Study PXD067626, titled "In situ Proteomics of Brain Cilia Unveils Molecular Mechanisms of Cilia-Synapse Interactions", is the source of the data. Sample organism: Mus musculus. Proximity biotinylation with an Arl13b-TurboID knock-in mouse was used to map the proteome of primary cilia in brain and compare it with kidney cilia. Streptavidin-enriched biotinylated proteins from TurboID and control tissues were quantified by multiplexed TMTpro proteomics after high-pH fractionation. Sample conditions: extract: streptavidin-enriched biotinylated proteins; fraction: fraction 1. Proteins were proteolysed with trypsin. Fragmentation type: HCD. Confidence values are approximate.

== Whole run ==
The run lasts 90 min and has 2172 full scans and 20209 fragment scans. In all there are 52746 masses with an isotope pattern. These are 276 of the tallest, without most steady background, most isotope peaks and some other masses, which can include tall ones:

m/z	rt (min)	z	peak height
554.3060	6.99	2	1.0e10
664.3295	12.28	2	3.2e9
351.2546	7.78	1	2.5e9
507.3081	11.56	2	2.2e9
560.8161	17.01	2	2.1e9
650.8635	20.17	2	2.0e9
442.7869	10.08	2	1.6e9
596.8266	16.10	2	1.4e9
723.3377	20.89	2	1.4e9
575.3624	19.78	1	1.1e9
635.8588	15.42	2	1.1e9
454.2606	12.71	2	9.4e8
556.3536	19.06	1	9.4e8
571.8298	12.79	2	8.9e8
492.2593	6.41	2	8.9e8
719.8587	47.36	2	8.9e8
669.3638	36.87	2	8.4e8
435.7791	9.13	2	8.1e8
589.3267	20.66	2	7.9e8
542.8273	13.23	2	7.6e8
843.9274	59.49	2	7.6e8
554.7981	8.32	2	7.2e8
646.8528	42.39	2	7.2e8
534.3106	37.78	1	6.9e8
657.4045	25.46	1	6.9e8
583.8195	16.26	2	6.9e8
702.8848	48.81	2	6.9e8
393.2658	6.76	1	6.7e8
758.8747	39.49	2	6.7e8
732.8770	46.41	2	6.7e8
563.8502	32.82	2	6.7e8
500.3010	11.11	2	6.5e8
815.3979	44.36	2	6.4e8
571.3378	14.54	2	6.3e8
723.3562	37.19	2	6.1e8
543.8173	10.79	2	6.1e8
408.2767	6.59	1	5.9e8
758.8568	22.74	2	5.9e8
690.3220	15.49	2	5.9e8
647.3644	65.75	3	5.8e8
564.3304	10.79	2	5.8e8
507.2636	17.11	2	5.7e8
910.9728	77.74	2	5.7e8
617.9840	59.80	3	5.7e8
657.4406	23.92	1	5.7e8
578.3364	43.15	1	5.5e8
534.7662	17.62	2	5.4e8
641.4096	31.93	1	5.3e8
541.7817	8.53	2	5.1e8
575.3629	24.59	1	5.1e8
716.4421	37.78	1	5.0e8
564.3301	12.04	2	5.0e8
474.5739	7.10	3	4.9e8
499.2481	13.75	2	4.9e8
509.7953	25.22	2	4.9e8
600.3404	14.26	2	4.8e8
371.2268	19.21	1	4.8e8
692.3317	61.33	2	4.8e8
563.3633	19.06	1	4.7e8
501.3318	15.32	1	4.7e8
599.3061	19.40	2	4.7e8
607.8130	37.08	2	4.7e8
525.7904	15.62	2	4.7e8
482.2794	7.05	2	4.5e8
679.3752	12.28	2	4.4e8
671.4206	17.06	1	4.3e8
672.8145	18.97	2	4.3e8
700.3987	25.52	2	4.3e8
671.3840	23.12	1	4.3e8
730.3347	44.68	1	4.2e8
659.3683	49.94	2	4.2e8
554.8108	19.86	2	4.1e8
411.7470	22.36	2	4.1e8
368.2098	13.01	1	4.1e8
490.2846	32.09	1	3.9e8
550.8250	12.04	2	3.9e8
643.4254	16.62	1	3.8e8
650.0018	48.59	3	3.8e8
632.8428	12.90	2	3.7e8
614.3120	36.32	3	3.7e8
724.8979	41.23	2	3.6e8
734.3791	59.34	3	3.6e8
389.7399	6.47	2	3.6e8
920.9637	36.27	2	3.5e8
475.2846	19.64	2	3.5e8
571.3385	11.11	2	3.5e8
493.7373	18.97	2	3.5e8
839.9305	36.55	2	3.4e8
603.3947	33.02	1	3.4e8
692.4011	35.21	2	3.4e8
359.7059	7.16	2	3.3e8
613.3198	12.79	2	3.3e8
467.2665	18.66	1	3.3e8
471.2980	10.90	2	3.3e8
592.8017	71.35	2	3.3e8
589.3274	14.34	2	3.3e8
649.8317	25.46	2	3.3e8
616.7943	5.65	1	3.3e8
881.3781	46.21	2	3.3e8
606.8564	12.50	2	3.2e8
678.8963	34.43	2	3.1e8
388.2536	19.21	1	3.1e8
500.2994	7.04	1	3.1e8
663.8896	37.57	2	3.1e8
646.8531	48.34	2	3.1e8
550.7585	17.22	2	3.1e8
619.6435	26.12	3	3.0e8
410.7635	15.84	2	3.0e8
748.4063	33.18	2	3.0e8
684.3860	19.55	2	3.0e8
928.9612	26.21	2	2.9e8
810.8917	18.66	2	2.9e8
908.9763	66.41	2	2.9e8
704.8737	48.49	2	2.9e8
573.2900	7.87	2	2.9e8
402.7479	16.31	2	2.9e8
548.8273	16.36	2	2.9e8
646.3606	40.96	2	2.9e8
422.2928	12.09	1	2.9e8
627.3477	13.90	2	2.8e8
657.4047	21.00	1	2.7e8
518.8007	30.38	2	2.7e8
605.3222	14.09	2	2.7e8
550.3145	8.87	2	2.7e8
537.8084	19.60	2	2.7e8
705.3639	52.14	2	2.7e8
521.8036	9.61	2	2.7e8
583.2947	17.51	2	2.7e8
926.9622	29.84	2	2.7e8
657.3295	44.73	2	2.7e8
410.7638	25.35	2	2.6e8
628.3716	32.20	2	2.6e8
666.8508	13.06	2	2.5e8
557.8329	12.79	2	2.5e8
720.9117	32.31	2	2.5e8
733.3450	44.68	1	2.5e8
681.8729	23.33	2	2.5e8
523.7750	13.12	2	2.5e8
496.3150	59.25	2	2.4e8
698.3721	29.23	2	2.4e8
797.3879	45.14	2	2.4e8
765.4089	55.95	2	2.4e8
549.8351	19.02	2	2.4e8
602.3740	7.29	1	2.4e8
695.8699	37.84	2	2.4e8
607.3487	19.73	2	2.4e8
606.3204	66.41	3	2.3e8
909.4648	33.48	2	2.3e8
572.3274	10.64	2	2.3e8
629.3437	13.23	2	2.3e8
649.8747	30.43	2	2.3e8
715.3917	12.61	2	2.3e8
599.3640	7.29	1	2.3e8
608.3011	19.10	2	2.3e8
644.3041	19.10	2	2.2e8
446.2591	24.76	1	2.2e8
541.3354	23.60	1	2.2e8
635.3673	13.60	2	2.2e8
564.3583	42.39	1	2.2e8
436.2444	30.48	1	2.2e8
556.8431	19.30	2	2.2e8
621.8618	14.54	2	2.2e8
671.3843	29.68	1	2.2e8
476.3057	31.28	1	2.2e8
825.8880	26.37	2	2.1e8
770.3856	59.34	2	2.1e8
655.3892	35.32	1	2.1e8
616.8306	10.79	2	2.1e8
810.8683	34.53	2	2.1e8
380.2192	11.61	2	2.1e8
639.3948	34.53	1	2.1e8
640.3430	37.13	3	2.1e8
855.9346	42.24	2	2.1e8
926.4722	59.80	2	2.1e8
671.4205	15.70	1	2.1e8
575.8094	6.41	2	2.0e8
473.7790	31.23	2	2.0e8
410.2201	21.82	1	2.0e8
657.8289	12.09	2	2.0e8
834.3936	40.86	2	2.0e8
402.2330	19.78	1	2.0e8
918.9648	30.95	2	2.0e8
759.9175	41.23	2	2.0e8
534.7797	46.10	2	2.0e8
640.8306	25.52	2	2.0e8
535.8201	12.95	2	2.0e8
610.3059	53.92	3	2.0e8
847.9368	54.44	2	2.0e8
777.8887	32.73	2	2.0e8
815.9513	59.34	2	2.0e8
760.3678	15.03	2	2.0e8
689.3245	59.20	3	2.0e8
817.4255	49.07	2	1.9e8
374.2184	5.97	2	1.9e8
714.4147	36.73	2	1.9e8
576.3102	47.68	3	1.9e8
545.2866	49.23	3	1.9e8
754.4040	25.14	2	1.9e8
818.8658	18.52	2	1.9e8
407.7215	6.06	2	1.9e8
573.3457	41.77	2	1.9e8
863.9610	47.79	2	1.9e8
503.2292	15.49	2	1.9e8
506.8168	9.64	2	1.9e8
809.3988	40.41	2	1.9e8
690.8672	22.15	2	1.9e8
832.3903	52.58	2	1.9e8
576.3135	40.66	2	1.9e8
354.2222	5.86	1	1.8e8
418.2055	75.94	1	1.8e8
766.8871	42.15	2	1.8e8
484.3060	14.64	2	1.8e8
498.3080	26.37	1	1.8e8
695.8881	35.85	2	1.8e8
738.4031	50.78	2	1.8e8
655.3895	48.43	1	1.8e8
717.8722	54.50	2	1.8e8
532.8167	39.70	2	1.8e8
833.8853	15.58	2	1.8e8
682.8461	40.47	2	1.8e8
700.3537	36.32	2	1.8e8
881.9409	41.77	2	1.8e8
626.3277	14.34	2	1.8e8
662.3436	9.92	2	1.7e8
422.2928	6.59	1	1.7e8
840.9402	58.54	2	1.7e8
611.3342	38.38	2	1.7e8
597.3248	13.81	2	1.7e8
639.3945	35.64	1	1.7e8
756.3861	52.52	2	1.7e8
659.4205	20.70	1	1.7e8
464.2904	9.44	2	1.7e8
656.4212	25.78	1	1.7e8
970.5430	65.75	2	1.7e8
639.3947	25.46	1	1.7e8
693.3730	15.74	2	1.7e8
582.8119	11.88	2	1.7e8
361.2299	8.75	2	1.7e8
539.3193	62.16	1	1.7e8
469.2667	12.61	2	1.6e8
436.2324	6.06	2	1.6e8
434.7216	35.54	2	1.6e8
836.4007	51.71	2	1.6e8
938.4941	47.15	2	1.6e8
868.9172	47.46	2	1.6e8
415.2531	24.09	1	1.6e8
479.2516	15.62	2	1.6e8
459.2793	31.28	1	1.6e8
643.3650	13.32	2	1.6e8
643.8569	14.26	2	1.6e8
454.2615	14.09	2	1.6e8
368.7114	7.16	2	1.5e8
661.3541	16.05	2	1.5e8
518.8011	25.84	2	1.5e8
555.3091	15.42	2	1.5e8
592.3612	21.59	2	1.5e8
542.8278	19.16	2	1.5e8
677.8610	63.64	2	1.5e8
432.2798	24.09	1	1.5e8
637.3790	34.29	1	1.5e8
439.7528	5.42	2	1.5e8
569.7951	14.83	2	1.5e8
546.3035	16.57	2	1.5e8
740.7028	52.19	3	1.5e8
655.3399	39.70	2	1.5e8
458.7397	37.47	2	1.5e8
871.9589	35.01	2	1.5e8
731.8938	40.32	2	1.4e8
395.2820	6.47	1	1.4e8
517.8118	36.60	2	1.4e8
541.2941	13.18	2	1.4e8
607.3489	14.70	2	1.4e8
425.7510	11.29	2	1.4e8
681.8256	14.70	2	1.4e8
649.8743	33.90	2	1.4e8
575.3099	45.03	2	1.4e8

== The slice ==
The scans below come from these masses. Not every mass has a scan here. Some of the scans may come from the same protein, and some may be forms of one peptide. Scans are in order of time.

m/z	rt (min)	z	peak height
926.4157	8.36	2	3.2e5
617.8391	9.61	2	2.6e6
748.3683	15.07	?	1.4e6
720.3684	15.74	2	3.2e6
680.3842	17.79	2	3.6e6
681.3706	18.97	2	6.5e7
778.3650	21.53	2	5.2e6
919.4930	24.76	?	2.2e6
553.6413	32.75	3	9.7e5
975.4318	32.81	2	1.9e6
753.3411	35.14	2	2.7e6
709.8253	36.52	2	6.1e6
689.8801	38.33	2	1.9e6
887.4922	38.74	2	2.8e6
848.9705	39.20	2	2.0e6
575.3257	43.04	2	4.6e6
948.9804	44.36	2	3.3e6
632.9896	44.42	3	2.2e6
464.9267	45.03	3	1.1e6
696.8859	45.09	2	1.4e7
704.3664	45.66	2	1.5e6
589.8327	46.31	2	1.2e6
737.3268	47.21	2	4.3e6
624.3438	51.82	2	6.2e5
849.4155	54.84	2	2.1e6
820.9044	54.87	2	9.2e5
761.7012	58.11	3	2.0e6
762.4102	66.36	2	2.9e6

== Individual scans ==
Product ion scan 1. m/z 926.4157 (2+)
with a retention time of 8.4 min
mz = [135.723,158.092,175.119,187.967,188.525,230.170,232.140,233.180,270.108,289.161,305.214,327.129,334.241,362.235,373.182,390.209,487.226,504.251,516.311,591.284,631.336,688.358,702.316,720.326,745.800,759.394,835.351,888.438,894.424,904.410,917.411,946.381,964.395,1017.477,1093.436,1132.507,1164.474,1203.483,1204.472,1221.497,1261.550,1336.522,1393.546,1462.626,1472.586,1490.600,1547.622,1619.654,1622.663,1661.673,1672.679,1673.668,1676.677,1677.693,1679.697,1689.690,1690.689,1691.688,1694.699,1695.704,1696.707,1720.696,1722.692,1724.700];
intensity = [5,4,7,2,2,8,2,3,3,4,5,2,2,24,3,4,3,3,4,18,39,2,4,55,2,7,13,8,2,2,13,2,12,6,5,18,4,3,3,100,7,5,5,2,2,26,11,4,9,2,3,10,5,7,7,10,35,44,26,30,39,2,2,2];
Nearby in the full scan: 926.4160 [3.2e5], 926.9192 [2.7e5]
Ranked matches:
1. (+304.21)-GPGDGAEEDESNTGGR (99%)
Matched peaks:
mz,ion
1221.50,y(12)
720.33,y(7)
631.34,b(4)
1490.60,y(15)
362.24,b(1)
591.28,y(6)
1132.51,b(9)
917.41,parent-18^2
835.35,y(8)
964.40,y(9)
888.44,b(7)
175.12,y(1)
759.39,b(6)
1261.55,b(10)
1017.48,b(8)
305.21,cleaved tag
1093.44,y(10)
1336.52,y(13)
1393.55,y(14)
390.21,y(4)
702.32,y(7)-18
1164.47,y(11)
289.16,y(3)
158.09,y(1)-17
516.31,b(3)
1204.47,y(12)-17
1203.48,y(12)-18
270.11,int PGD
373.18,y(4)-17
504.25,y(5)
487.23,y(5)-17
334.24,a(1)
745.80,y(15)^2
232.14,y(2)
688.36,b(5)
1472.59,y(15)-18
327.13,int PGDG
1462.63,b(12)
946.38,y(9)-18

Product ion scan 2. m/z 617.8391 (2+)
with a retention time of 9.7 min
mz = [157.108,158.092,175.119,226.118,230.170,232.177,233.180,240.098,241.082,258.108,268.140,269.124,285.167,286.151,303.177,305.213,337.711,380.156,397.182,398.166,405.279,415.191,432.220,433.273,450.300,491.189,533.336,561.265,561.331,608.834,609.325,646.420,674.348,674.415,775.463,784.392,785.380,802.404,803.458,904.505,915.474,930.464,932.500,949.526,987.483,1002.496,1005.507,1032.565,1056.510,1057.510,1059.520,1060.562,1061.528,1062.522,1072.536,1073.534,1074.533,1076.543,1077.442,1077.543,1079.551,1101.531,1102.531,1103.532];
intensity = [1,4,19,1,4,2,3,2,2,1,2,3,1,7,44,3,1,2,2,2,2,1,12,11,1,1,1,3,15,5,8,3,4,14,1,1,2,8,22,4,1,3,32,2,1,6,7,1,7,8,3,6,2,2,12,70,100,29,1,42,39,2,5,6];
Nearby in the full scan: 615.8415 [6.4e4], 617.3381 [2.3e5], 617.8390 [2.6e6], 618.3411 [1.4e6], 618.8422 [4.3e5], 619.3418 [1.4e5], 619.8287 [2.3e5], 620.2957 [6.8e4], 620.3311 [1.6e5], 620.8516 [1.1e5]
Ranked matches:
1. (+304.21)-QQIEEQR (75%)
2. (+304.21)-QQLEEQR (25%)
The I/L forms fit the peaks equally well.
Matched peaks (best match):
mz,ion
303.18,y(2)
932.50,b(5)
803.46,b(4)
175.12,y(1)
561.33,b(2)
674.42,b(3)
432.22,y(3)
433.27,b(1)
802.40,y(6)
609.33,parent-17^2
286.15,y(2)-17
1060.56,b(6)
608.83,parent-18^2
904.51,a(5)
158.09,y(1)-17
674.35,y(5)
561.27,y(4)
646.42,a(3)
305.21,cleaved tag
785.38,y(6)-17
405.28,a(1)
775.46,a(4)
533.34,a(2)
915.47,b(5)-17
784.39,y(6)-18
285.17,y(2)-18
157.11,y(1)-18
415.19,y(3)-17
1032.57,a(6)

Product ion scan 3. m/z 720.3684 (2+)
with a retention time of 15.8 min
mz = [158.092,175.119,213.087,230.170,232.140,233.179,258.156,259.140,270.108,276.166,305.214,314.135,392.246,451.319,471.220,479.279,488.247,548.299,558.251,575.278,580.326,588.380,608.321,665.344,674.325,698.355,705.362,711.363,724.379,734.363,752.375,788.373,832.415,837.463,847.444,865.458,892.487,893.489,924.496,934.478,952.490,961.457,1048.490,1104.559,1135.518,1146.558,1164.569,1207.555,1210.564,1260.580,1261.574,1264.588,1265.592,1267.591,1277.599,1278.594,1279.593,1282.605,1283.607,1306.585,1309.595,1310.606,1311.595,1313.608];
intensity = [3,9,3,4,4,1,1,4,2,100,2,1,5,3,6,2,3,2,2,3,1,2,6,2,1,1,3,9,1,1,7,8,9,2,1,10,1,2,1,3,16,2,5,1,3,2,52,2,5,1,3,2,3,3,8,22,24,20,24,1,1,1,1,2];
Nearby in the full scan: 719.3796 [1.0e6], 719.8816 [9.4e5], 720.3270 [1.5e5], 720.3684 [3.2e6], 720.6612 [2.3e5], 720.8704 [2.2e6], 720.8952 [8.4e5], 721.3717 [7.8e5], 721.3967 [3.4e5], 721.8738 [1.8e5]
Ranked matches:
1. (+304.21)-SSEGSLSPDTR (99%)
Matched peaks:
mz,ion
276.17,y(2)
1164.57,b(9)
952.49,b(7)
865.46,b(6)
832.42,y(8)
175.12,y(1)
711.36,parent-18^2
752.38,b(5)
471.22,y(4)-17
608.32,b(3)
392.25,b(1)
1048.49,y(10)
259.14,y(2)-17
488.25,y(4)
575.28,y(5)
934.48,b(7)-18
158.09,y(1)-17
213.09,int PD
961.46,y(9)
665.34,b(4)
479.28,b(2)
837.46,a(6)
305.21,cleaved tag
558.25,y(5)-17
1146.56,b(9)-18
847.44,b(6)-18
258.16,y(2)-18
314.14,int PDT
724.38,a(5)
924.50,a(7)
734.36,b(5)-18
580.33,a(3)

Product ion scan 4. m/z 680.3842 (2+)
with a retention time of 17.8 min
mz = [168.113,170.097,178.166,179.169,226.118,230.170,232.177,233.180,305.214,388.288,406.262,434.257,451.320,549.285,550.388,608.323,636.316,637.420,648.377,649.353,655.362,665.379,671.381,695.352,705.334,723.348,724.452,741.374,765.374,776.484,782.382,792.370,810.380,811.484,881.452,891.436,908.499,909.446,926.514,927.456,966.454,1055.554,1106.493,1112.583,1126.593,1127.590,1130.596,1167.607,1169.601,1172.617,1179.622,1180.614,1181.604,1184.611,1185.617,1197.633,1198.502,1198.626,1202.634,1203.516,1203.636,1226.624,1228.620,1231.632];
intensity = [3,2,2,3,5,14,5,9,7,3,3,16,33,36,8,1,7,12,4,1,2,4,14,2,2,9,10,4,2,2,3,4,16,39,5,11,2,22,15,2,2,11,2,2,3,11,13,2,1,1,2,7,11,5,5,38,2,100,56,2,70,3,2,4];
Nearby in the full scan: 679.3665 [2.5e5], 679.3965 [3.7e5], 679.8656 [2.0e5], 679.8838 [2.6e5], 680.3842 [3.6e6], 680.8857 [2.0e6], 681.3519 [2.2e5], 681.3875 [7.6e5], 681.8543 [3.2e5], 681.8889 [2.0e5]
Ranked matches:
1. (+304.21)-EDSSSVK(+304.21) (99%)
Matched peaks:
mz,ion
811.48,y(5)
549.29,b(2)
451.32,y(1)
909.45,b(6)
810.38,b(5)
434.26,b(1)
926.51,y(6)
671.38,parent-18^2
637.42,y(3)
891.44,b(6)-18
724.45,y(4)
723.35,b(4)
550.39,y(2)
636.32,b(3)
305.21,cleaved tag
881.45,a(6)
792.37,b(5)-18
406.26,a(1)
782.38,a(5)
695.35,a(4)
705.33,b(4)-18
908.50,y(6)-18
608.32,a(3)

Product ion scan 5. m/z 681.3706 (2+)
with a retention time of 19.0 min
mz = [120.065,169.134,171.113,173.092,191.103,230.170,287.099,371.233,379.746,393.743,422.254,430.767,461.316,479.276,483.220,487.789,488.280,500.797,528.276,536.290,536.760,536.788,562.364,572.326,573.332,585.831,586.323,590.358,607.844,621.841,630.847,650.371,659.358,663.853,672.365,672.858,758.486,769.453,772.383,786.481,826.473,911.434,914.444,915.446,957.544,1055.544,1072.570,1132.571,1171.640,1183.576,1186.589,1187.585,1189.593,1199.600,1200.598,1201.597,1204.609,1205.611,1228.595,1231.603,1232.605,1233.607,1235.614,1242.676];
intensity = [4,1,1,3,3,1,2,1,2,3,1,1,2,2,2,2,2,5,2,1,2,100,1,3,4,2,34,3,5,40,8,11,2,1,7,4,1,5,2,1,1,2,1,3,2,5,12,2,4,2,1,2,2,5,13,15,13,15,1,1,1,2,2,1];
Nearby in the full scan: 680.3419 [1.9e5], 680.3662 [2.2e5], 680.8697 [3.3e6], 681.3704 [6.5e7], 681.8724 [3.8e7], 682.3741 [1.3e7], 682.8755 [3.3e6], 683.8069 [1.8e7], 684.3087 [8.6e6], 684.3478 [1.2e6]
Ranked matches:
1. (+304.21)-REPVGNDVAT (99%)
Matched peaks:
mz,ion
536.79,b(7)^2
621.84,b(9)^2
586.32,b(8)^2
1072.57,b(7)
672.37,parent-18^2
769.45,b(4)-17
1055.54,b(7)-17
672.86,parent-17^2
573.33,b(2)-17
1171.64,b(8)
120.07,y(1)
173.09,y(2)-18
191.10,y(2)
590.36,b(2)
479.28,b(6)^2
772.38,y(8)
528.28,b(7)-17^2
287.10,int GND
483.22,int PVGND
461.32,b(1)
957.54,b(6)
786.48,b(4)
1242.68,b(9)
758.49,a(4)
562.36,a(2)
422.25,b(5)^2
171.11,int VA
826.47,b(5)-17

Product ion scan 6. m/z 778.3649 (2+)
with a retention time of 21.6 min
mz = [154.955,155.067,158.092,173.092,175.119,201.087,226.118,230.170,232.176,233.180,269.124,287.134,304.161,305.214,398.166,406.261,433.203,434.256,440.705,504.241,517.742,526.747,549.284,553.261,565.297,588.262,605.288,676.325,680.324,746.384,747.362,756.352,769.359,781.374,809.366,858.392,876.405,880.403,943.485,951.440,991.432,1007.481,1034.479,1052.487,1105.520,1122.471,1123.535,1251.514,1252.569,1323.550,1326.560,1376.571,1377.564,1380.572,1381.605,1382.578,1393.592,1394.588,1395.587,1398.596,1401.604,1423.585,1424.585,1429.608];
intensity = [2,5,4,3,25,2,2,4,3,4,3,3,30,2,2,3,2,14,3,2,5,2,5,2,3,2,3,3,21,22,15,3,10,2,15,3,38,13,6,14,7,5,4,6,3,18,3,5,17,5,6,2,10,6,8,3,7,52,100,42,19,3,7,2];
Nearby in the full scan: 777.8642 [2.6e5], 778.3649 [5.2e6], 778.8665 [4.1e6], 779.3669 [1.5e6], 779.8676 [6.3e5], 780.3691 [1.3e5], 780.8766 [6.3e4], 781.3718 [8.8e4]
Ranked matches:
1. (+304.21)-EMDEAATAEER (99%)
Matched peaks:
mz,ion
876.41,y(8)
304.16,y(2)
175.12,y(1)
680.32,b(3)
1122.47,y(10)
1252.57,b(9)
747.36,y(7)
809.37,b(4)
434.26,b(1)
951.44,b(6)
880.40,b(5)
769.36,parent-18^2
1381.61,b(10)
991.43,y(9)
1052.49,b(7)
1034.48,b(7)-18
158.09,y(1)-17
605.29,y(5)
1105.52,b(8)-18
565.30,b(2)
287.13,y(2)-17
858.39,y(8)-18
406.26,a(1)
676.33,y(6)
1123.54,b(8)
173.09,int AT
305.21,cleaved tag
201.09,int EA
504.24,y(4)
781.37,a(4)
433.20,y(3)
588.26,y(5)-17

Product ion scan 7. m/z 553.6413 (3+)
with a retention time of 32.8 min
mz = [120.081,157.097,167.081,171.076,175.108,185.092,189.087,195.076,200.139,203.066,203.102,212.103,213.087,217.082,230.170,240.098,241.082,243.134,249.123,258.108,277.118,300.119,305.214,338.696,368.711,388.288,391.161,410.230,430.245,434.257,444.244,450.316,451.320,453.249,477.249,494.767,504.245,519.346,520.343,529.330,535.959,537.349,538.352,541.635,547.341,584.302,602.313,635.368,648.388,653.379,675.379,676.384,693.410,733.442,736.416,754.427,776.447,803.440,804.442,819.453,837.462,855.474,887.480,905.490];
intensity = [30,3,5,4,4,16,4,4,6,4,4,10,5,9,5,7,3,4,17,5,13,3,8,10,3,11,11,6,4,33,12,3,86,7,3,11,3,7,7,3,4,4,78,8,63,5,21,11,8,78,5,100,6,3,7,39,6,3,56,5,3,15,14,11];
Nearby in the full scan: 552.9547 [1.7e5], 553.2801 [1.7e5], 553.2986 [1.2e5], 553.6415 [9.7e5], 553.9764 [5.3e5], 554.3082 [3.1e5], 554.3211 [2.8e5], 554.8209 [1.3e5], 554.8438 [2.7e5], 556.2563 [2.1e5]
Ranked matches:
1. (+304.21)-ELEQTTDSK(+304.21) (99%)
Matched peaks:
mz,ion
676.38,b(3)
451.32,y(1)
653.38,y(3)
538.35,y(2)
547.34,b(2)
804.44,b(4)
754.43,y(4)
434.26,b(1)
185.09,int TT-18
855.47,y(5)
887.48,b(5)-18
905.49,b(5)
635.37,y(3)-18
217.08,int TD
305.21,cleaved tag
648.39,a(3)
519.35,a(2)
736.42,y(4)-18
240.10,int EQ-18
520.34,y(2)-18
776.45,a(4)
258.11,int EQ
189.09,int TD-28
175.11,int TT-28
203.07,int DS
243.13,int LE
203.10,int TT
837.46,y(5)-18
529.33,b(2)-18
368.71,y(4)-18^2

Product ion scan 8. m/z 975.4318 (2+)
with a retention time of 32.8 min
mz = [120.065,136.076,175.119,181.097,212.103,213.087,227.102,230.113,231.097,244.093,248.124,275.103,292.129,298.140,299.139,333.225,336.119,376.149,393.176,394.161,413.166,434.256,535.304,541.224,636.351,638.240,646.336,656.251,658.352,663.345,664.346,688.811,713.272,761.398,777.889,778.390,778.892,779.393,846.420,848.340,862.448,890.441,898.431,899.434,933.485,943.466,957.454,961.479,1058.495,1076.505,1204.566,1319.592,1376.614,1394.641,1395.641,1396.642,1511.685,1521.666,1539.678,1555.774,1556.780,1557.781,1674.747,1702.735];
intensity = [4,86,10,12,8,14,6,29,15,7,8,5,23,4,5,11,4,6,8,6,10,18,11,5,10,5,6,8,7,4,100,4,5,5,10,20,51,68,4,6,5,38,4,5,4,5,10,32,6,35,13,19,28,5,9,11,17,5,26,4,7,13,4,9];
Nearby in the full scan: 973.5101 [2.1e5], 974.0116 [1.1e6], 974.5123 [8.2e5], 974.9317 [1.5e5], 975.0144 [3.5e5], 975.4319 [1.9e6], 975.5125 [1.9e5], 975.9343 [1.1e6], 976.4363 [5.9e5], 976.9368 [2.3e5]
Ranked matches:
1. (+304.21)-ETEPEADQDGYYQT (99%)
Matched peaks:
mz,ion
664.35,b(3)
136.08,immonium Y
890.44,b(5)
1076.51,b(7)
961.48,b(6)
230.11,y(2)-18
1376.61,b(10)
1539.68,b(11)
292.13,int YQ
1319.59,b(9)
434.26,b(1)
1511.69,a(11)
231.10,y(2)-17
1204.57,b(8)
535.30,b(2)
413.17,int PEAD
636.35,a(3)
1702.74,b(12)
656.25,int PEADQD
393.18,y(3)-18
248.12,y(2)
244.09,int DQ
227.10,int EP
1058.50,b(7)-18
394.16,y(3)-17
646.34,b(3)-18
943.47,b(6)-18
541.22,int PEADQ
1521.67,b(11)-18
862.45,a(5)
761.40,b(4)
336.12,int DGY
1674.75,a(12)
298.14,int PEA
933.49,a(6)
120.07,y(1)

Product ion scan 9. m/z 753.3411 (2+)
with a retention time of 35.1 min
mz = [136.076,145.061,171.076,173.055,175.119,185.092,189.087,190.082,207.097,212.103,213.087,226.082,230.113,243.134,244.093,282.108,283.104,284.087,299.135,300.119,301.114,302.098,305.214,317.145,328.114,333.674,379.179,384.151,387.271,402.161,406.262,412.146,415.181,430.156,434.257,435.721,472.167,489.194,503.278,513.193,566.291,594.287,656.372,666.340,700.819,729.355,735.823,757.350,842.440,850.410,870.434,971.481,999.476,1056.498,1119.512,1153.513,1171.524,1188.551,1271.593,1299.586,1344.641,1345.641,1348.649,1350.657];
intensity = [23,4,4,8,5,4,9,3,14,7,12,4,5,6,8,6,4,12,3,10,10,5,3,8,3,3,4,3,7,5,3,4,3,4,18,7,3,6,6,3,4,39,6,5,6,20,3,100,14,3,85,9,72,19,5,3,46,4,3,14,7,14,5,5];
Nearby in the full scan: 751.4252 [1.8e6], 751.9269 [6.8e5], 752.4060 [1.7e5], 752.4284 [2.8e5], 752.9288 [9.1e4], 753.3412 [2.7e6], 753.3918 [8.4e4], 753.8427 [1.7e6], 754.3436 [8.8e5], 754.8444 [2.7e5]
Ranked matches:
1. (+304.21)-EC(+57.02)YLEGDQTS (99%)
Matched peaks:
mz,ion
757.35,b(3)
870.43,b(4)
999.48,b(5)
1171.52,b(7)
594.29,b(2)
136.08,immonium Y
729.36,a(3)
1056.50,b(6)
434.26,b(1)
842.44,a(4)
207.10,y(2)
1299.59,b(8)
284.09,int EGD-18
301.11,int GDQ
189.09,y(2)-18
971.48,a(5)
173.06,int GD
244.09,int DQ
317.15,y(3)-18
212.10,int QT-18
243.13,int LE
489.19,y(5)-18
402.16,int GDQT
230.11,int QT
302.10,int EGD
145.06,int GD-28
430.16,int EGDQ
566.29,a(2)
1271.59,a(8)
305.21,cleaved tag
406.26,a(1)
415.18,int LEGD
1153.51,b(7)-18

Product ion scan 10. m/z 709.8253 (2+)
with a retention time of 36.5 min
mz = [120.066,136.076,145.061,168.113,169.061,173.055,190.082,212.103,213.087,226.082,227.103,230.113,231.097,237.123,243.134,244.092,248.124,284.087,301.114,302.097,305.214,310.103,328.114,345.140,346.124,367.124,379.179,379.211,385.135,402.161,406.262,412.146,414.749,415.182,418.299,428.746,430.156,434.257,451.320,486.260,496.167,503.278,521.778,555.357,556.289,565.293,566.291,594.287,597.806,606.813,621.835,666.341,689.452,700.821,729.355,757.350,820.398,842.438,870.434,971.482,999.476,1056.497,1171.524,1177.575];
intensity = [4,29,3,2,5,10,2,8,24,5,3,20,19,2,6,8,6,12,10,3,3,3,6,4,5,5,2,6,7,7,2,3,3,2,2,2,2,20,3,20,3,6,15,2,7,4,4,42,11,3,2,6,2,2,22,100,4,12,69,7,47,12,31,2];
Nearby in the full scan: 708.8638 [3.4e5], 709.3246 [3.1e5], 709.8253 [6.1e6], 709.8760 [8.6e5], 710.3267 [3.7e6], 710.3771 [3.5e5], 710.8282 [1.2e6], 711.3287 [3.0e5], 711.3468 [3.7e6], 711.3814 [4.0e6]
Relative to scan 9, the neutral mass is about 87.03 Da lighter. The peaks in common include that scan's b(1), b(2), b(3), b(4), b(5), b(6) and b(7). Shifted by that mass: scan 9's y(2) to 120.07 (y(1) here).
Ranked matches:
1. (+304.21)-EC(+57.02)YLEGDQT (99%)
Matched peaks:
mz,ion
757.35,b(3)
870.43,b(4)
999.48,b(5)
594.29,b(2)
1171.52,b(7)
136.08,immonium Y
729.36,a(3)
434.26,b(1)
230.11,y(2)-18
231.10,y(2)-17
284.09,int EGD-18
842.44,a(4)
1056.50,b(6)
173.06,int GD
301.11,int GDQ
244.09,int DQ
402.16,y(4)-18
971.48,a(5)
243.13,int LE
248.12,y(2)
346.12,y(3)-17
566.29,a(2)
120.07,y(1)
345.14,y(3)-18
145.06,int GD-28
305.21,cleaved tag
302.10,int EGD
700.82,parent-18^2
430.16,int EGDQ
406.26,a(1)
415.18,int LEGD

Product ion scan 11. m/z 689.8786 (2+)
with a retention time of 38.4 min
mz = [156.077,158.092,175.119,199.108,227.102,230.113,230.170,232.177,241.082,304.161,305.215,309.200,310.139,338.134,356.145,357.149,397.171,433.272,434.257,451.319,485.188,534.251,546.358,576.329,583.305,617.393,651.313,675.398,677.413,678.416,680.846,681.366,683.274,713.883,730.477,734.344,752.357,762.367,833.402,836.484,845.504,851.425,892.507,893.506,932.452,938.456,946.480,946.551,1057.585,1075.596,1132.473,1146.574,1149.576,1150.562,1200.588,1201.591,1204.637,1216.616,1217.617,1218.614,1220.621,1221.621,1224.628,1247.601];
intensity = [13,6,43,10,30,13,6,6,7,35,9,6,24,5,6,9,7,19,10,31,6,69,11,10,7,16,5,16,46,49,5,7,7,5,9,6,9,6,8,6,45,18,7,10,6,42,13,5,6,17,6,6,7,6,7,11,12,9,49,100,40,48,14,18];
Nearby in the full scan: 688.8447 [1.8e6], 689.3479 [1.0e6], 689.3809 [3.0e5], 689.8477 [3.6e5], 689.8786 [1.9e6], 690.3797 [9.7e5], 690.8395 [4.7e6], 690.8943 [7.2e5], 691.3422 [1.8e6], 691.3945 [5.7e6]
Ranked matches:
1. (+304.21)-QLAIDTEER (99%)
Matched peaks:
mz,ion
534.25,y(4)
845.50,b(5)
175.12,y(1)
304.16,y(2)
433.27,b(1)
1075.60,b(7)
617.39,b(3)
946.48,y(8)
1204.64,b(8)
546.36,b(2)
730.48,b(4)
305.22,cleaved tag
833.40,y(7)
681.37,parent-17^2
158.09,y(1)-17
762.37,y(6)
1057.59,b(7)-18
946.55,b(6)

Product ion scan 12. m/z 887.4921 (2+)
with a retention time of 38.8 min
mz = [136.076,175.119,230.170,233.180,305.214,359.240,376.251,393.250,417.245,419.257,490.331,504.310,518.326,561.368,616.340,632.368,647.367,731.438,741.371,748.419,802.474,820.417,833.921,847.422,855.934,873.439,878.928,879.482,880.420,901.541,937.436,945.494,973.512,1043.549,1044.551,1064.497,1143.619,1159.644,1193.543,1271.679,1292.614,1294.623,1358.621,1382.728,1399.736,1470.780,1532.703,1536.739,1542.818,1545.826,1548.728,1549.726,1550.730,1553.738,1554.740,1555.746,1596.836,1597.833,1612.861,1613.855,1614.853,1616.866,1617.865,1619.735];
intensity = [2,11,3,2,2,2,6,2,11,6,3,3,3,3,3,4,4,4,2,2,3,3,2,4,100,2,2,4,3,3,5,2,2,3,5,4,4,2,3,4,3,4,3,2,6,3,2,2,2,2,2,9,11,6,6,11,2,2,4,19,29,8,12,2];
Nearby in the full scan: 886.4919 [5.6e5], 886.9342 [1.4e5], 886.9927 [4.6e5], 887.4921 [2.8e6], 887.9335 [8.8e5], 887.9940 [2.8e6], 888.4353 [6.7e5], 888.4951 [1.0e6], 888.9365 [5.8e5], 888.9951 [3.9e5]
Ranked matches:
1. (+304.21)-AQQVAVQEQEIAR (90%)
Matched peaks:
mz,ion
175.12,y(1)
376.25,b(1)
632.37,b(3)
731.44,b(4)
802.47,b(5)
504.31,b(2)
616.34,y(5)
1043.55,y(9)
901.54,b(6)
305.21,cleaved tag
873.44,y(7)
359.24,y(3)

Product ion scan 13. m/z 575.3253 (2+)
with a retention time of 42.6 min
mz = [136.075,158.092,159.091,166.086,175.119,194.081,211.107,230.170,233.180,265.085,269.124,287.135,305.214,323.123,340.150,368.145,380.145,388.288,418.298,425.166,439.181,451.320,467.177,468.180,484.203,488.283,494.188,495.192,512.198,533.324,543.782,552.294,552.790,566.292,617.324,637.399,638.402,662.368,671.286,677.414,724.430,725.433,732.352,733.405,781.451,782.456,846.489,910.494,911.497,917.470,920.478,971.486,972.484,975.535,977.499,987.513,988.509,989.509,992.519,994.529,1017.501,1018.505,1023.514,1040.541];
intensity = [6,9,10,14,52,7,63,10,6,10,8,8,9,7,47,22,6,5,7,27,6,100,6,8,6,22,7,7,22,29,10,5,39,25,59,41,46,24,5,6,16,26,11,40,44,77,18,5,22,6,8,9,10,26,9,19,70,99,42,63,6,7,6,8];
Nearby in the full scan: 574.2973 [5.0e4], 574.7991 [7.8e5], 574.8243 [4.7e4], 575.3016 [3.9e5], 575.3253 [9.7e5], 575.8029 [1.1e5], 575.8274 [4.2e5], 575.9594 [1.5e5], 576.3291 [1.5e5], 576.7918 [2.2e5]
Ranked matches:
1. (+304.21)-IDEALER (99%)
Matched peaks:
mz,ion
617.32,y(5)
175.12,y(1)
733.41,b(4)
533.32,b(2)
975.54,b(6)
662.37,b(3)
488.28,y(4)
846.49,b(5)
732.35,y(6)
158.09,y(1)-17
305.21,cleaved tag
287.14,y(2)-17
418.30,b(1)

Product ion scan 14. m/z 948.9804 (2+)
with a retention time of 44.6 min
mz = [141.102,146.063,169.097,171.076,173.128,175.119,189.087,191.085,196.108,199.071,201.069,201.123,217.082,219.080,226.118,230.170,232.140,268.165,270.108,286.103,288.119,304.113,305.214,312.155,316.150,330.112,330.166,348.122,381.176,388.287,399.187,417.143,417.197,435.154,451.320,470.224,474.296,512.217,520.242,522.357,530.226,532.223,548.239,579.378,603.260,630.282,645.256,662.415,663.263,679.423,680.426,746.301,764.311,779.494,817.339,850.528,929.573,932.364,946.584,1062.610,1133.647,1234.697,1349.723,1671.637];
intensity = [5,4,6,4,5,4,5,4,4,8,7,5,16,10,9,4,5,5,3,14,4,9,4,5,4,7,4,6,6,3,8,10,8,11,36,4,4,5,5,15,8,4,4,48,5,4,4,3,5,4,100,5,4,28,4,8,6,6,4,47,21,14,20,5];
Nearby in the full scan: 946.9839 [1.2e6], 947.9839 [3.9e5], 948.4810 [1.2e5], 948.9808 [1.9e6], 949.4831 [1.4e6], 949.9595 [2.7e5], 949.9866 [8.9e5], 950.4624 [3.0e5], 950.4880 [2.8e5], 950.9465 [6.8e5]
Ranked matches:
1. MSESLDTADPAVTGAK(+304.21) (99%)
Matched peaks:
mz,ion
680.43,y(4)
579.38,y(3)
1062.61,y(8)
451.32,y(1)
779.49,y(5)
1133.65,y(9)
1349.72,y(11)
217.08,int SE
522.36,y(2)
286.10,int SES-18
1234.70,y(10)
435.15,b(4)
219.08,b(2)
417.14,b(4)-18
304.11,int SES
850.53,y(6)
530.23,b(5)-18
417.20,int SESL
199.07,int SE-18
201.07,b(2)-18
330.11,b(3)-18
169.10,int PA
348.12,b(3)
929.57,y(7)-18
932.36,b(9)-18
663.26,b(6)
173.13,int SL-28
189.09,int SE-28
312.16,int ESL-18
746.30,b(7)-18
520.24,a(5)
268.17,int PAV
141.10,int PA-28
201.12,int SL
305.21,cleaved tag
316.15,int SLD
764.31,b(7)
645.26,b(6)-18
330.17,int ESL
191.09,a(2)
548.24,b(5)
817.34,b(8)-18
288.12,int DTA
270.11,int DTA-18
662.42,y(4)-18

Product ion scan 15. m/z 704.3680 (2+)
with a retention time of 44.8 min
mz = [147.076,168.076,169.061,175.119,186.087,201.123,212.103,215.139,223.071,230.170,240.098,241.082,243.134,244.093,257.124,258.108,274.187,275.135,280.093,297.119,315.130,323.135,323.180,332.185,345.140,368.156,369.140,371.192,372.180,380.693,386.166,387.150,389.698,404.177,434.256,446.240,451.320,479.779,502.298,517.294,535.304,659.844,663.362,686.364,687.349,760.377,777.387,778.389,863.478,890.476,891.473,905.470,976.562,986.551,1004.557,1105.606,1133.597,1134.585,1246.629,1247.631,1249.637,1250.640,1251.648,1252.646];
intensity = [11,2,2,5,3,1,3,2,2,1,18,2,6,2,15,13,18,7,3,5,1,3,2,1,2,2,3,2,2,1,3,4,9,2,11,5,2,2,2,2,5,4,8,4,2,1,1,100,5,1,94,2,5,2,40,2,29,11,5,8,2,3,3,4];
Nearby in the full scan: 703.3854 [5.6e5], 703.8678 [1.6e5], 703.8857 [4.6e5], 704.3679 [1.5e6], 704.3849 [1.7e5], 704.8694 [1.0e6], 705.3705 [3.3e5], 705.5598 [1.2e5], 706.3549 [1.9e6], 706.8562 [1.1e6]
Ranked matches:
1. (+304.21)-ETQDLIEQGA (99%)
Matched peaks:
mz,ion
778.39,b(4)
891.47,b(5)
1004.56,b(6)
1133.60,b(7)
257.12,y(3)-18
258.11,y(3)-17
434.26,b(1)
147.08,y(2)
663.36,b(3)
275.14,y(3)
243.13,int IE
535.30,b(2)
863.48,a(5)
976.56,a(6)
297.12,int EQG-18
387.15,y(4)-17
386.17,y(4)-18
186.09,int QG
371.19,int IEQ
215.14,int IE-28
345.14,int TQD
1105.61,a(7)
404.18,y(4)
244.09,int QD
517.29,b(2)-18
986.55,b(6)-18
760.38,b(4)-18
315.13,int EQG

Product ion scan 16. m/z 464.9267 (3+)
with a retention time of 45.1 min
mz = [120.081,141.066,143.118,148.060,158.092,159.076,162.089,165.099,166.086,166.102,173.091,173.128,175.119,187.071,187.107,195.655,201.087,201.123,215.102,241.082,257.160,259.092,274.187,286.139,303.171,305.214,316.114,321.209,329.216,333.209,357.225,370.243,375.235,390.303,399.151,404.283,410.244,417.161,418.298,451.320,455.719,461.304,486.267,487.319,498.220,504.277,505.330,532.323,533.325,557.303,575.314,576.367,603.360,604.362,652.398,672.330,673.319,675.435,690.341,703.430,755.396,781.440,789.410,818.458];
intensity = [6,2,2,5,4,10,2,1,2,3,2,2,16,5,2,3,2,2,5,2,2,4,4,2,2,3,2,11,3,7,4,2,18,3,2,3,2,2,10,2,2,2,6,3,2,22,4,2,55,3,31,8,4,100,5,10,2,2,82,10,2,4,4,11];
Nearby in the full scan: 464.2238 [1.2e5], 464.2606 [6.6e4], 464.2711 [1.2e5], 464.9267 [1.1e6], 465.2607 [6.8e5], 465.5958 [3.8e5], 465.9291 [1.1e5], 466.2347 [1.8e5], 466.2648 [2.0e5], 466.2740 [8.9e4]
Ranked matches:
1. (+304.21)-IDAVDAETVR (99%)
Matched peaks:
mz,ion
604.36,b(3)
690.34,y(6)
533.33,b(2)
575.31,y(5)
504.28,y(4)
375.24,y(3)
175.12,y(1)
818.46,b(5)
159.08,int DA-28
672.33,y(6)-18
703.43,b(4)
418.30,b(1)
576.37,a(3)
486.27,y(4)-18
215.10,int VD
187.07,int DA
505.33,a(2)
274.19,y(2)
357.23,y(3)-18
789.41,y(7)
158.09,y(1)-17
305.21,cleaved tag
557.30,y(5)-18
390.30,a(1)
257.16,y(2)-17
201.09,int AE
316.11,int DAE
173.13,int TV-28
673.32,y(6)-17
201.12,int TV
675.44,a(4)
286.14,int DAV
417.16,int DAET
173.09,int AE-28
187.11,int VD-28

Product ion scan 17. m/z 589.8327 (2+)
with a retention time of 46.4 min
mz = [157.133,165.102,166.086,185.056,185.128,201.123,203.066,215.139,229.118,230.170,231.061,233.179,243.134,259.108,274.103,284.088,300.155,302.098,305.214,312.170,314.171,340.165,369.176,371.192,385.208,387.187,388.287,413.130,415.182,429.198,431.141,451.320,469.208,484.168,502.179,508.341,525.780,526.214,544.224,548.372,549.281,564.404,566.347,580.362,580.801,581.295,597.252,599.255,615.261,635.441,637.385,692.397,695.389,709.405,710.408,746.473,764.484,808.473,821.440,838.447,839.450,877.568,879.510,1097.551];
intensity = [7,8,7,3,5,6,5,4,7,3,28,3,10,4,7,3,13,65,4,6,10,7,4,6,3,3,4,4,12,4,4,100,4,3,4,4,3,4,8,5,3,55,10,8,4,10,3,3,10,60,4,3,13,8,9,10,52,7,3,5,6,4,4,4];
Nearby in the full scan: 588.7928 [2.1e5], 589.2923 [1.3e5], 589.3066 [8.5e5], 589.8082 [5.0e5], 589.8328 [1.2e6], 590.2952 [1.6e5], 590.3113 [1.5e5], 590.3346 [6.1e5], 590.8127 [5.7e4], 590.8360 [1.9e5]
Ranked matches:
1. DDALEAIK(+304.21) (99%)
Matched peaks:
mz,ion
451.32,y(1)
302.10,b(3)
635.44,y(3)
564.40,y(2)
764.48,y(4)
231.06,b(2)
300.16,int DAL
415.18,b(4)
314.17,int ALE
746.47,y(4)-18
615.26,b(6)
243.13,int LE
544.22,b(5)
274.10,a(3)
157.13,int AL-28
185.13,int AL
203.07,a(2)
526.21,b(5)-18
877.57,y(5)
429.20,int DALE
215.14,int LE-28
305.21,cleaved tag
597.25,b(6)-18
385.21,int ALEA
387.19,a(4)
284.09,b(3)-18

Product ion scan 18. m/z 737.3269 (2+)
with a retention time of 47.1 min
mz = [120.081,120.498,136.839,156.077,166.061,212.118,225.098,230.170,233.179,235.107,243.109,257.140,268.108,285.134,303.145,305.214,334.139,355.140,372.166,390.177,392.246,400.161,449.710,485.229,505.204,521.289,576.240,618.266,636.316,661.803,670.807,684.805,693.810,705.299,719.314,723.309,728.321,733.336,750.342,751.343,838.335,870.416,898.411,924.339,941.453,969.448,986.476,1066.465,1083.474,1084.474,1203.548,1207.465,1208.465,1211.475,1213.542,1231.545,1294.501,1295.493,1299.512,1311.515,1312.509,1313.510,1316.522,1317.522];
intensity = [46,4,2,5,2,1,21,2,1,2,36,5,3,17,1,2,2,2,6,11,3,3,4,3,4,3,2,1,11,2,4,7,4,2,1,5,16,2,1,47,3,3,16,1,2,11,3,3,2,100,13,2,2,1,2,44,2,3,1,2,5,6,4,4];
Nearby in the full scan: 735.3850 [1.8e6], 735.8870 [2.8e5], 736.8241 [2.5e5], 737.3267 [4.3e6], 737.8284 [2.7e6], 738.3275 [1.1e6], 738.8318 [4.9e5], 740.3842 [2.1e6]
Ranked matches:
1. (+304.21)-SEDDFADFHS (99%)
Matched peaks:
mz,ion
1084.47,b(7)
751.34,b(4)
120.08,immonium F
1231.55,b(8)
243.11,y(2)
225.10,y(2)-18
285.13,int FH
728.32,parent-18^2
898.41,b(5)
1203.55,a(8)
390.18,y(3)
969.45,b(6)
636.32,b(3)
684.81,b(9)^2
372.17,y(3)-18
723.31,y(6)
257.14,int FH-28
505.20,y(4)
1066.47,b(7)-18
392.25,b(1)
521.29,b(2)
400.16,int DFH
838.34,y(7)
870.42,a(5)
334.14,int DFA
576.24,y(5)
1213.54,b(8)-18
941.45,a(6)
305.21,cleaved tag
705.30,y(6)-18
733.34,b(4)-18

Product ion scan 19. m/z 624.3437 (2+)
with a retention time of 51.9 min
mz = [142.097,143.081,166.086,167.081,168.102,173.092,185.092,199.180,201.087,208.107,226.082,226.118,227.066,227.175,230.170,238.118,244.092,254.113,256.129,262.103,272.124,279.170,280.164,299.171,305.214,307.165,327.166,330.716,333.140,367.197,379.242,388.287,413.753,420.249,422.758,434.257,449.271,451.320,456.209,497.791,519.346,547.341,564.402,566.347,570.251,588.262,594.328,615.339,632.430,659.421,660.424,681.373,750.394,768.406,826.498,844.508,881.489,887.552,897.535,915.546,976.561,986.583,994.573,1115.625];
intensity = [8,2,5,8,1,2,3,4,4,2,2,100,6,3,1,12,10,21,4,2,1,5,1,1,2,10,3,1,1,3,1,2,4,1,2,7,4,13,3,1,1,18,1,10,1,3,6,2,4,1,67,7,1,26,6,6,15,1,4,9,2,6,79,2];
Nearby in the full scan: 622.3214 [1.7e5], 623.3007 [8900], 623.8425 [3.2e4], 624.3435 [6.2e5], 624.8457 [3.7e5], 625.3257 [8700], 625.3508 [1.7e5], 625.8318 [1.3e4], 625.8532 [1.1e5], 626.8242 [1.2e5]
Ranked matches:
1. (+304.21)-ELLPSAAEN (99%)
Matched peaks:
mz,ion
660.42,b(3)
254.11,int AAE-18
547.34,b(2)
238.12,int PSA-18
244.09,y(2)-18
915.55,b(6)
434.26,b(1)
986.58,b(7)
826.50,b(5)-18
844.51,b(5)
632.43,a(3)
256.13,int PSA
897.54,b(6)-18
327.17,int PSAA
456.21,int PSAAE
588.26,y(6)
1115.63,b(8)
262.10,y(2)
615.34,parent-18^2
305.21,cleaved tag
887.55,a(6)
272.12,int AAE
519.35,a(2)
570.25,y(6)-18
333.14,y(3)

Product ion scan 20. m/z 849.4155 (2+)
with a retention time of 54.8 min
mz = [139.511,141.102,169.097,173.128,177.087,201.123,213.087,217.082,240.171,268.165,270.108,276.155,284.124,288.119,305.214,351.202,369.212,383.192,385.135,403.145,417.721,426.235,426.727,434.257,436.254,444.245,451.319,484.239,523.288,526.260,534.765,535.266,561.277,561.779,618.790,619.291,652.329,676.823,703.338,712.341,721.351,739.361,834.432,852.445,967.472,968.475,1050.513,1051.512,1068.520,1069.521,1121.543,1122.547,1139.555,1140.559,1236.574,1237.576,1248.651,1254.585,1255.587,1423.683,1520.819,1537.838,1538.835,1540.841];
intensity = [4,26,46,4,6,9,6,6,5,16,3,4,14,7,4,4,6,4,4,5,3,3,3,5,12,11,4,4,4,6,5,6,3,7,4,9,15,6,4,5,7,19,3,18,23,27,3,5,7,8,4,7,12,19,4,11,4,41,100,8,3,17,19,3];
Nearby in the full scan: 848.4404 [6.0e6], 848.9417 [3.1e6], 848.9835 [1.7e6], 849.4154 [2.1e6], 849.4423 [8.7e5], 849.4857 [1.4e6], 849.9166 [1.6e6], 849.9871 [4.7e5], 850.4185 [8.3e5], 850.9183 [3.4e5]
Ranked matches:
1. (+304.21)-MSESLDTADPAVTG (99%)
Matched peaks:
mz,ion
1254.59,b(9)
968.48,b(6)+i
967.47,b(6)
739.36,b(4)
852.45,b(5)
268.17,int PAV
652.33,b(3)
284.12,int ADP
436.25,b(1)
1139.56,b(8)
444.25,y(5)
1069.52,b(7)+i
721.35,b(4)-18
288.12,int DTA
1068.52,b(7)
177.09,y(2)
369.21,int PAVT
403.15,int DTAD
1236.57,b(9)-18
383.19,int DPAV
1121.54,b(8)-18
276.16,y(3)
305.21,cleaved tag
523.29,b(2)
834.43,b(5)-18
270.11,int DTA-18
1050.51,b(7)-18
426.24,y(5)-18

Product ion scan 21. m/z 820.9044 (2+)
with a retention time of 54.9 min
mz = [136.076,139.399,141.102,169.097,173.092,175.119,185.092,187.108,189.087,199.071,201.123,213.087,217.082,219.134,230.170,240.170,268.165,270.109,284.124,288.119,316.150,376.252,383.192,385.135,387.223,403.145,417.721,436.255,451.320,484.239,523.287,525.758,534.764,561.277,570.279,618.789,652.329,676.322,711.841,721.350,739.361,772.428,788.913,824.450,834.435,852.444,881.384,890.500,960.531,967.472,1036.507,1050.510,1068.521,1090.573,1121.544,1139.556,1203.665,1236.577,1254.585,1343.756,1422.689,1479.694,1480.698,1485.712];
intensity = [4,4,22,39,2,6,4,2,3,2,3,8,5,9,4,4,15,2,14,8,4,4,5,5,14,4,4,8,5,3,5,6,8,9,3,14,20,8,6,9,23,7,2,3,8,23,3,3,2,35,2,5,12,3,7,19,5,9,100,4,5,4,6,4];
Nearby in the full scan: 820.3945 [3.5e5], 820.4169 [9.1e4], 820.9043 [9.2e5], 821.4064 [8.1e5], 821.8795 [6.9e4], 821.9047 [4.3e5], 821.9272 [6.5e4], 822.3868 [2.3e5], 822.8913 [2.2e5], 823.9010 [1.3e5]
Relative to scan 20, the neutral mass is about 57.02 Da lighter. Recurring here: that scan's b(2), b(3), b(4), b(5), b(6), b(7), b(8) and b(9). Shifted by that mass: that scan's y(3) to 219.13 (y(2) here), y(5) to 387.22 (y(4) here).
Ranked matches:
1. (+304.21)-MSESLDTADPAVT (99%)
Matched peaks:
mz,ion
1254.59,b(9)
169.10,int PA
967.47,b(6)
852.44,b(5)
739.36,b(4)
141.10,int PA-28
652.33,b(3)
1139.56,b(8)
268.17,int PAV
387.22,y(4)
284.12,int ADP
1068.52,b(7)
1236.58,b(9)-18
219.13,y(2)
721.35,b(4)-18
288.12,int DTA
213.09,int DP
436.26,b(1)
834.44,b(5)-18
1121.54,b(8)-18
1050.51,b(7)-18
217.08,int SE
383.19,int DPAV
523.29,b(2)
403.15,int DTAD
185.09,int DP-28
316.15,int SLD
201.12,y(2)-18
824.45,a(5)
189.09,int SE-28
484.24,y(5)-18
173.09,int TA
270.11,int DTA-18
199.07,int SE-18

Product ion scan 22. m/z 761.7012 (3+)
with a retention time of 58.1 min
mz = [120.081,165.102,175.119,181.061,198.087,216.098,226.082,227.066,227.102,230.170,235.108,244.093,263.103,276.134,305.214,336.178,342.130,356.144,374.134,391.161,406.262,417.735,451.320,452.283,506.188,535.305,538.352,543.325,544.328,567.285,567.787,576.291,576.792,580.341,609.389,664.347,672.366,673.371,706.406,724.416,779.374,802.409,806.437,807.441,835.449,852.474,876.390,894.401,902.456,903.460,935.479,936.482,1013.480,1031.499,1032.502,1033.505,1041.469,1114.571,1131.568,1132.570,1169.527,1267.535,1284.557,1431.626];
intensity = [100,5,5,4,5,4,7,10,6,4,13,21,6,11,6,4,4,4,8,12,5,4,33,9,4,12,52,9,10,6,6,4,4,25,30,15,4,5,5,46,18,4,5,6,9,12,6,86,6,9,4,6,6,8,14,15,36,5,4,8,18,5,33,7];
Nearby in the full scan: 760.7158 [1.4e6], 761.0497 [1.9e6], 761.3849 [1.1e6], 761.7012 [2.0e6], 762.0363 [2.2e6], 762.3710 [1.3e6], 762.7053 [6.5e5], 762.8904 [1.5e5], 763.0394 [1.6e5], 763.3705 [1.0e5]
Ranked matches:
1. (+304.21)-TEEDDFQDFQDASK(+304.21) (99%)
Matched peaks:
mz,ion
120.08,immonium F
894.40,b(5)
538.35,y(2)
724.42,y(4)
1041.47,b(6)
1284.56,b(8)
451.32,y(1)
609.39,y(3)
244.09,int QD
779.37,b(4)
1169.53,b(7)
664.35,b(3)
235.11,int DF-28
852.47,y(5)
535.31,b(2)
391.16,int DFQ
276.13,int FQ
835.45,y(5)-17
1431.63,b(9)
876.39,b(5)-18
263.10,int DF
1013.48,a(6)
305.21,cleaved tag
1267.54,b(8)-17
406.26,b(1)
1114.57,y(7)
706.41,y(4)-18
216.10,int QD-28
506.19,int DDFQ
417.74,y(5)-18^2
Likely interfering peptide: (+304.21)-FQPEENTVETEEPLSAR (3+), giving y(1) 175.12, y(5) 543.33, b(2) 580.34, y(6) 672.37, b(4) 806.44, y(8) 902.46, b(5) 935.48, y(9) 1031.50

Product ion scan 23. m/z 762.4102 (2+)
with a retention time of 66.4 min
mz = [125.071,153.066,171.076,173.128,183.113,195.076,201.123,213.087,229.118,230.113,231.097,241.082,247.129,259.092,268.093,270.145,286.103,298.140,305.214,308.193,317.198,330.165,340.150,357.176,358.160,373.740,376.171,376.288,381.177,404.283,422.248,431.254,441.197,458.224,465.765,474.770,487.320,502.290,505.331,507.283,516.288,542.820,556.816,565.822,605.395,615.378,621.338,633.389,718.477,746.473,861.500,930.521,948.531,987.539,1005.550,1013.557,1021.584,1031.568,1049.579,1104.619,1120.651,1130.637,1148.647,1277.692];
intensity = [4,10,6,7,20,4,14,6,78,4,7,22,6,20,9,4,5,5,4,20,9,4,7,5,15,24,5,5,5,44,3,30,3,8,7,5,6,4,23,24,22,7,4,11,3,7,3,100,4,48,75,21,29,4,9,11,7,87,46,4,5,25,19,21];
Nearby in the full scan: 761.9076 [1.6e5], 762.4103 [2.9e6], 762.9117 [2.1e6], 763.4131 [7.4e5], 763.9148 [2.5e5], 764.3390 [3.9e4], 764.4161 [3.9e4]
Ranked matches:
1. (+304.21)-VTQLDSTVEEV (99%)
Matched peaks:
mz,ion
633.39,b(3)
1031.57,b(7)-18
229.12,y(2)-18
861.50,b(5)
746.47,b(4)
1049.58,b(7)
404.28,b(1)
948.53,b(6)
1130.64,b(8)-18
505.33,b(2)
241.08,int EE-18
930.52,b(6)-18
1277.69,b(9)
183.11,int TV-18
259.09,int EE
1148.65,b(8)
358.16,y(3)-18
201.12,int TV
458.22,int TQLD
173.13,int TV-28
231.10,int EE-28
1021.58,a(7)
615.38,b(3)-18
487.32,b(2)-18
247.13,y(2)
376.29,a(1)
1120.65,a(8)
357.18,int QLD
376.17,y(3)
330.17,int TVE
718.48,a(4)
230.11,int TQ
305.21,cleaved tag
605.40,a(3)

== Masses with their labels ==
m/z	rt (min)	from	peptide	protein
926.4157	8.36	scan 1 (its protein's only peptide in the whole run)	(+304.21)-GPGDGAEEDESNTGGR	Cend1 (rests on one peptide)
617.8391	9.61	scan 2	(+304.21)-QQIEEQR (I or L uncertain)	Flot1 (or a close relative)
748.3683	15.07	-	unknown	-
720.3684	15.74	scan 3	(+304.21)-SSEGSLSPDTR	Wasf3
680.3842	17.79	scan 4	(+304.21)-EDSSSVK(+304.21)	Synrg
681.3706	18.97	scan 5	(+304.21)-REPVGNDVAT	Wasf3
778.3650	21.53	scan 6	(+304.21)-EMDEAATAEER	Eif4g1
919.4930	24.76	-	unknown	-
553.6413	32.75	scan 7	(+304.21)-ELEQTTDSK(+304.21)	Synrg
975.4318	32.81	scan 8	(+304.21)-ETEPEADQDGYYQT	Exoc3
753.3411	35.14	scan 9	(+304.21)-EC(+57.02)YLEGDQTS	Vps33a
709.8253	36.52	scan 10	(+304.21)-EC(+57.02)YLEGDQT	Vps33a
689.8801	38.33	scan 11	(+304.21)-QLAIDTEER	Eif4g1
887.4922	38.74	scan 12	(+304.21)-AQQVAVQEQEIAR	Flot1
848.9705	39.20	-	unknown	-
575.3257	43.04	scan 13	(+304.21)-IDEALER	Dmd
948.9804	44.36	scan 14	MSESLDTADPAVTGAK(+304.21)	Rab3a
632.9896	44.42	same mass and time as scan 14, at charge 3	MSESLDTADPAVTGAK(+304.21)	Rab3a
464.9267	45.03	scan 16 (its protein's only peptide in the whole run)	(+304.21)-IDAVDAETVR	Pmpcb (rests on one peptide)
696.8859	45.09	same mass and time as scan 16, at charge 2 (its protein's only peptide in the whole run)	(+304.21)-IDAVDAETVR	Pmpcb (rests on one peptide)
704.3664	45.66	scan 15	(+304.21)-ETQDLIEQGA	Exoc3
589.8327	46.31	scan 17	DDALEAIK(+304.21)	Synrg
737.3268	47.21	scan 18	(+304.21)-SEDDFADFHS	Synrg
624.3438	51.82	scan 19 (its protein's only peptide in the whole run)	(+304.21)-ELLPSAAEN	Iqcb1 (rests on one peptide)
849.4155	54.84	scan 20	(+304.21)-MSESLDTADPAVTG	Rab3a
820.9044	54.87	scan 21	(+304.21)-MSESLDTADPAVT	Rab3a
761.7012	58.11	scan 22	(+304.21)-TEEDDFQDFQDASK(+304.21)	Synrg
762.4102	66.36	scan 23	(+304.21)-VTQLDSTVEEV	Wasf3

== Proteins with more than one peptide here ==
- Scans 2 and 12: 2 peptides of Flotillin-1 (Flot1, O08917). These scans cover residues 247-253 and 262-274 of its 428 residues. 1 of the peptides could also come from a close relative.
- Scans 3, 5 and 23: 3 peptides of Actin-binding protein WASF3 (Wasf3, Q8VHI6). These scans cover residues 80-90, 229-239 and 466-475 of its 501 residues.
- Scans 4, 7, 17, 18 and 22: 5 peptides of Synergin gamma (Synrg, Q5SV85). These scans cover residues 164-171, 451-464, 540-548, 764-773 and 797-803 of its 1306 residues.
- Scans 6 and 11: 2 peptides of Eukaryotic translation initiation factor 4 gamma 1 (Eif4g1, Q6NZJ6). These scans cover residues 789-797 and 871-881 of its 1600 residues.
- Scans 8 and 15: 2 peptides of Exocyst complex component 3 (Exoc3, Q6KAR6). These scans cover residues 138-147 and 419-432 of its 755 residues.
- Scans 9 and 10: 2 peptides of Vacuolar protein sorting-associated protein 33A (Vps33a, Q9D2N9). These scans cover residues 162-171 of its 598 residues.
- Scans 14, 20 and 21: 3 peptides of Ras-related protein Rab-3A (Rab3a, P63011). These scans cover residues 187-202 of its 220 residues.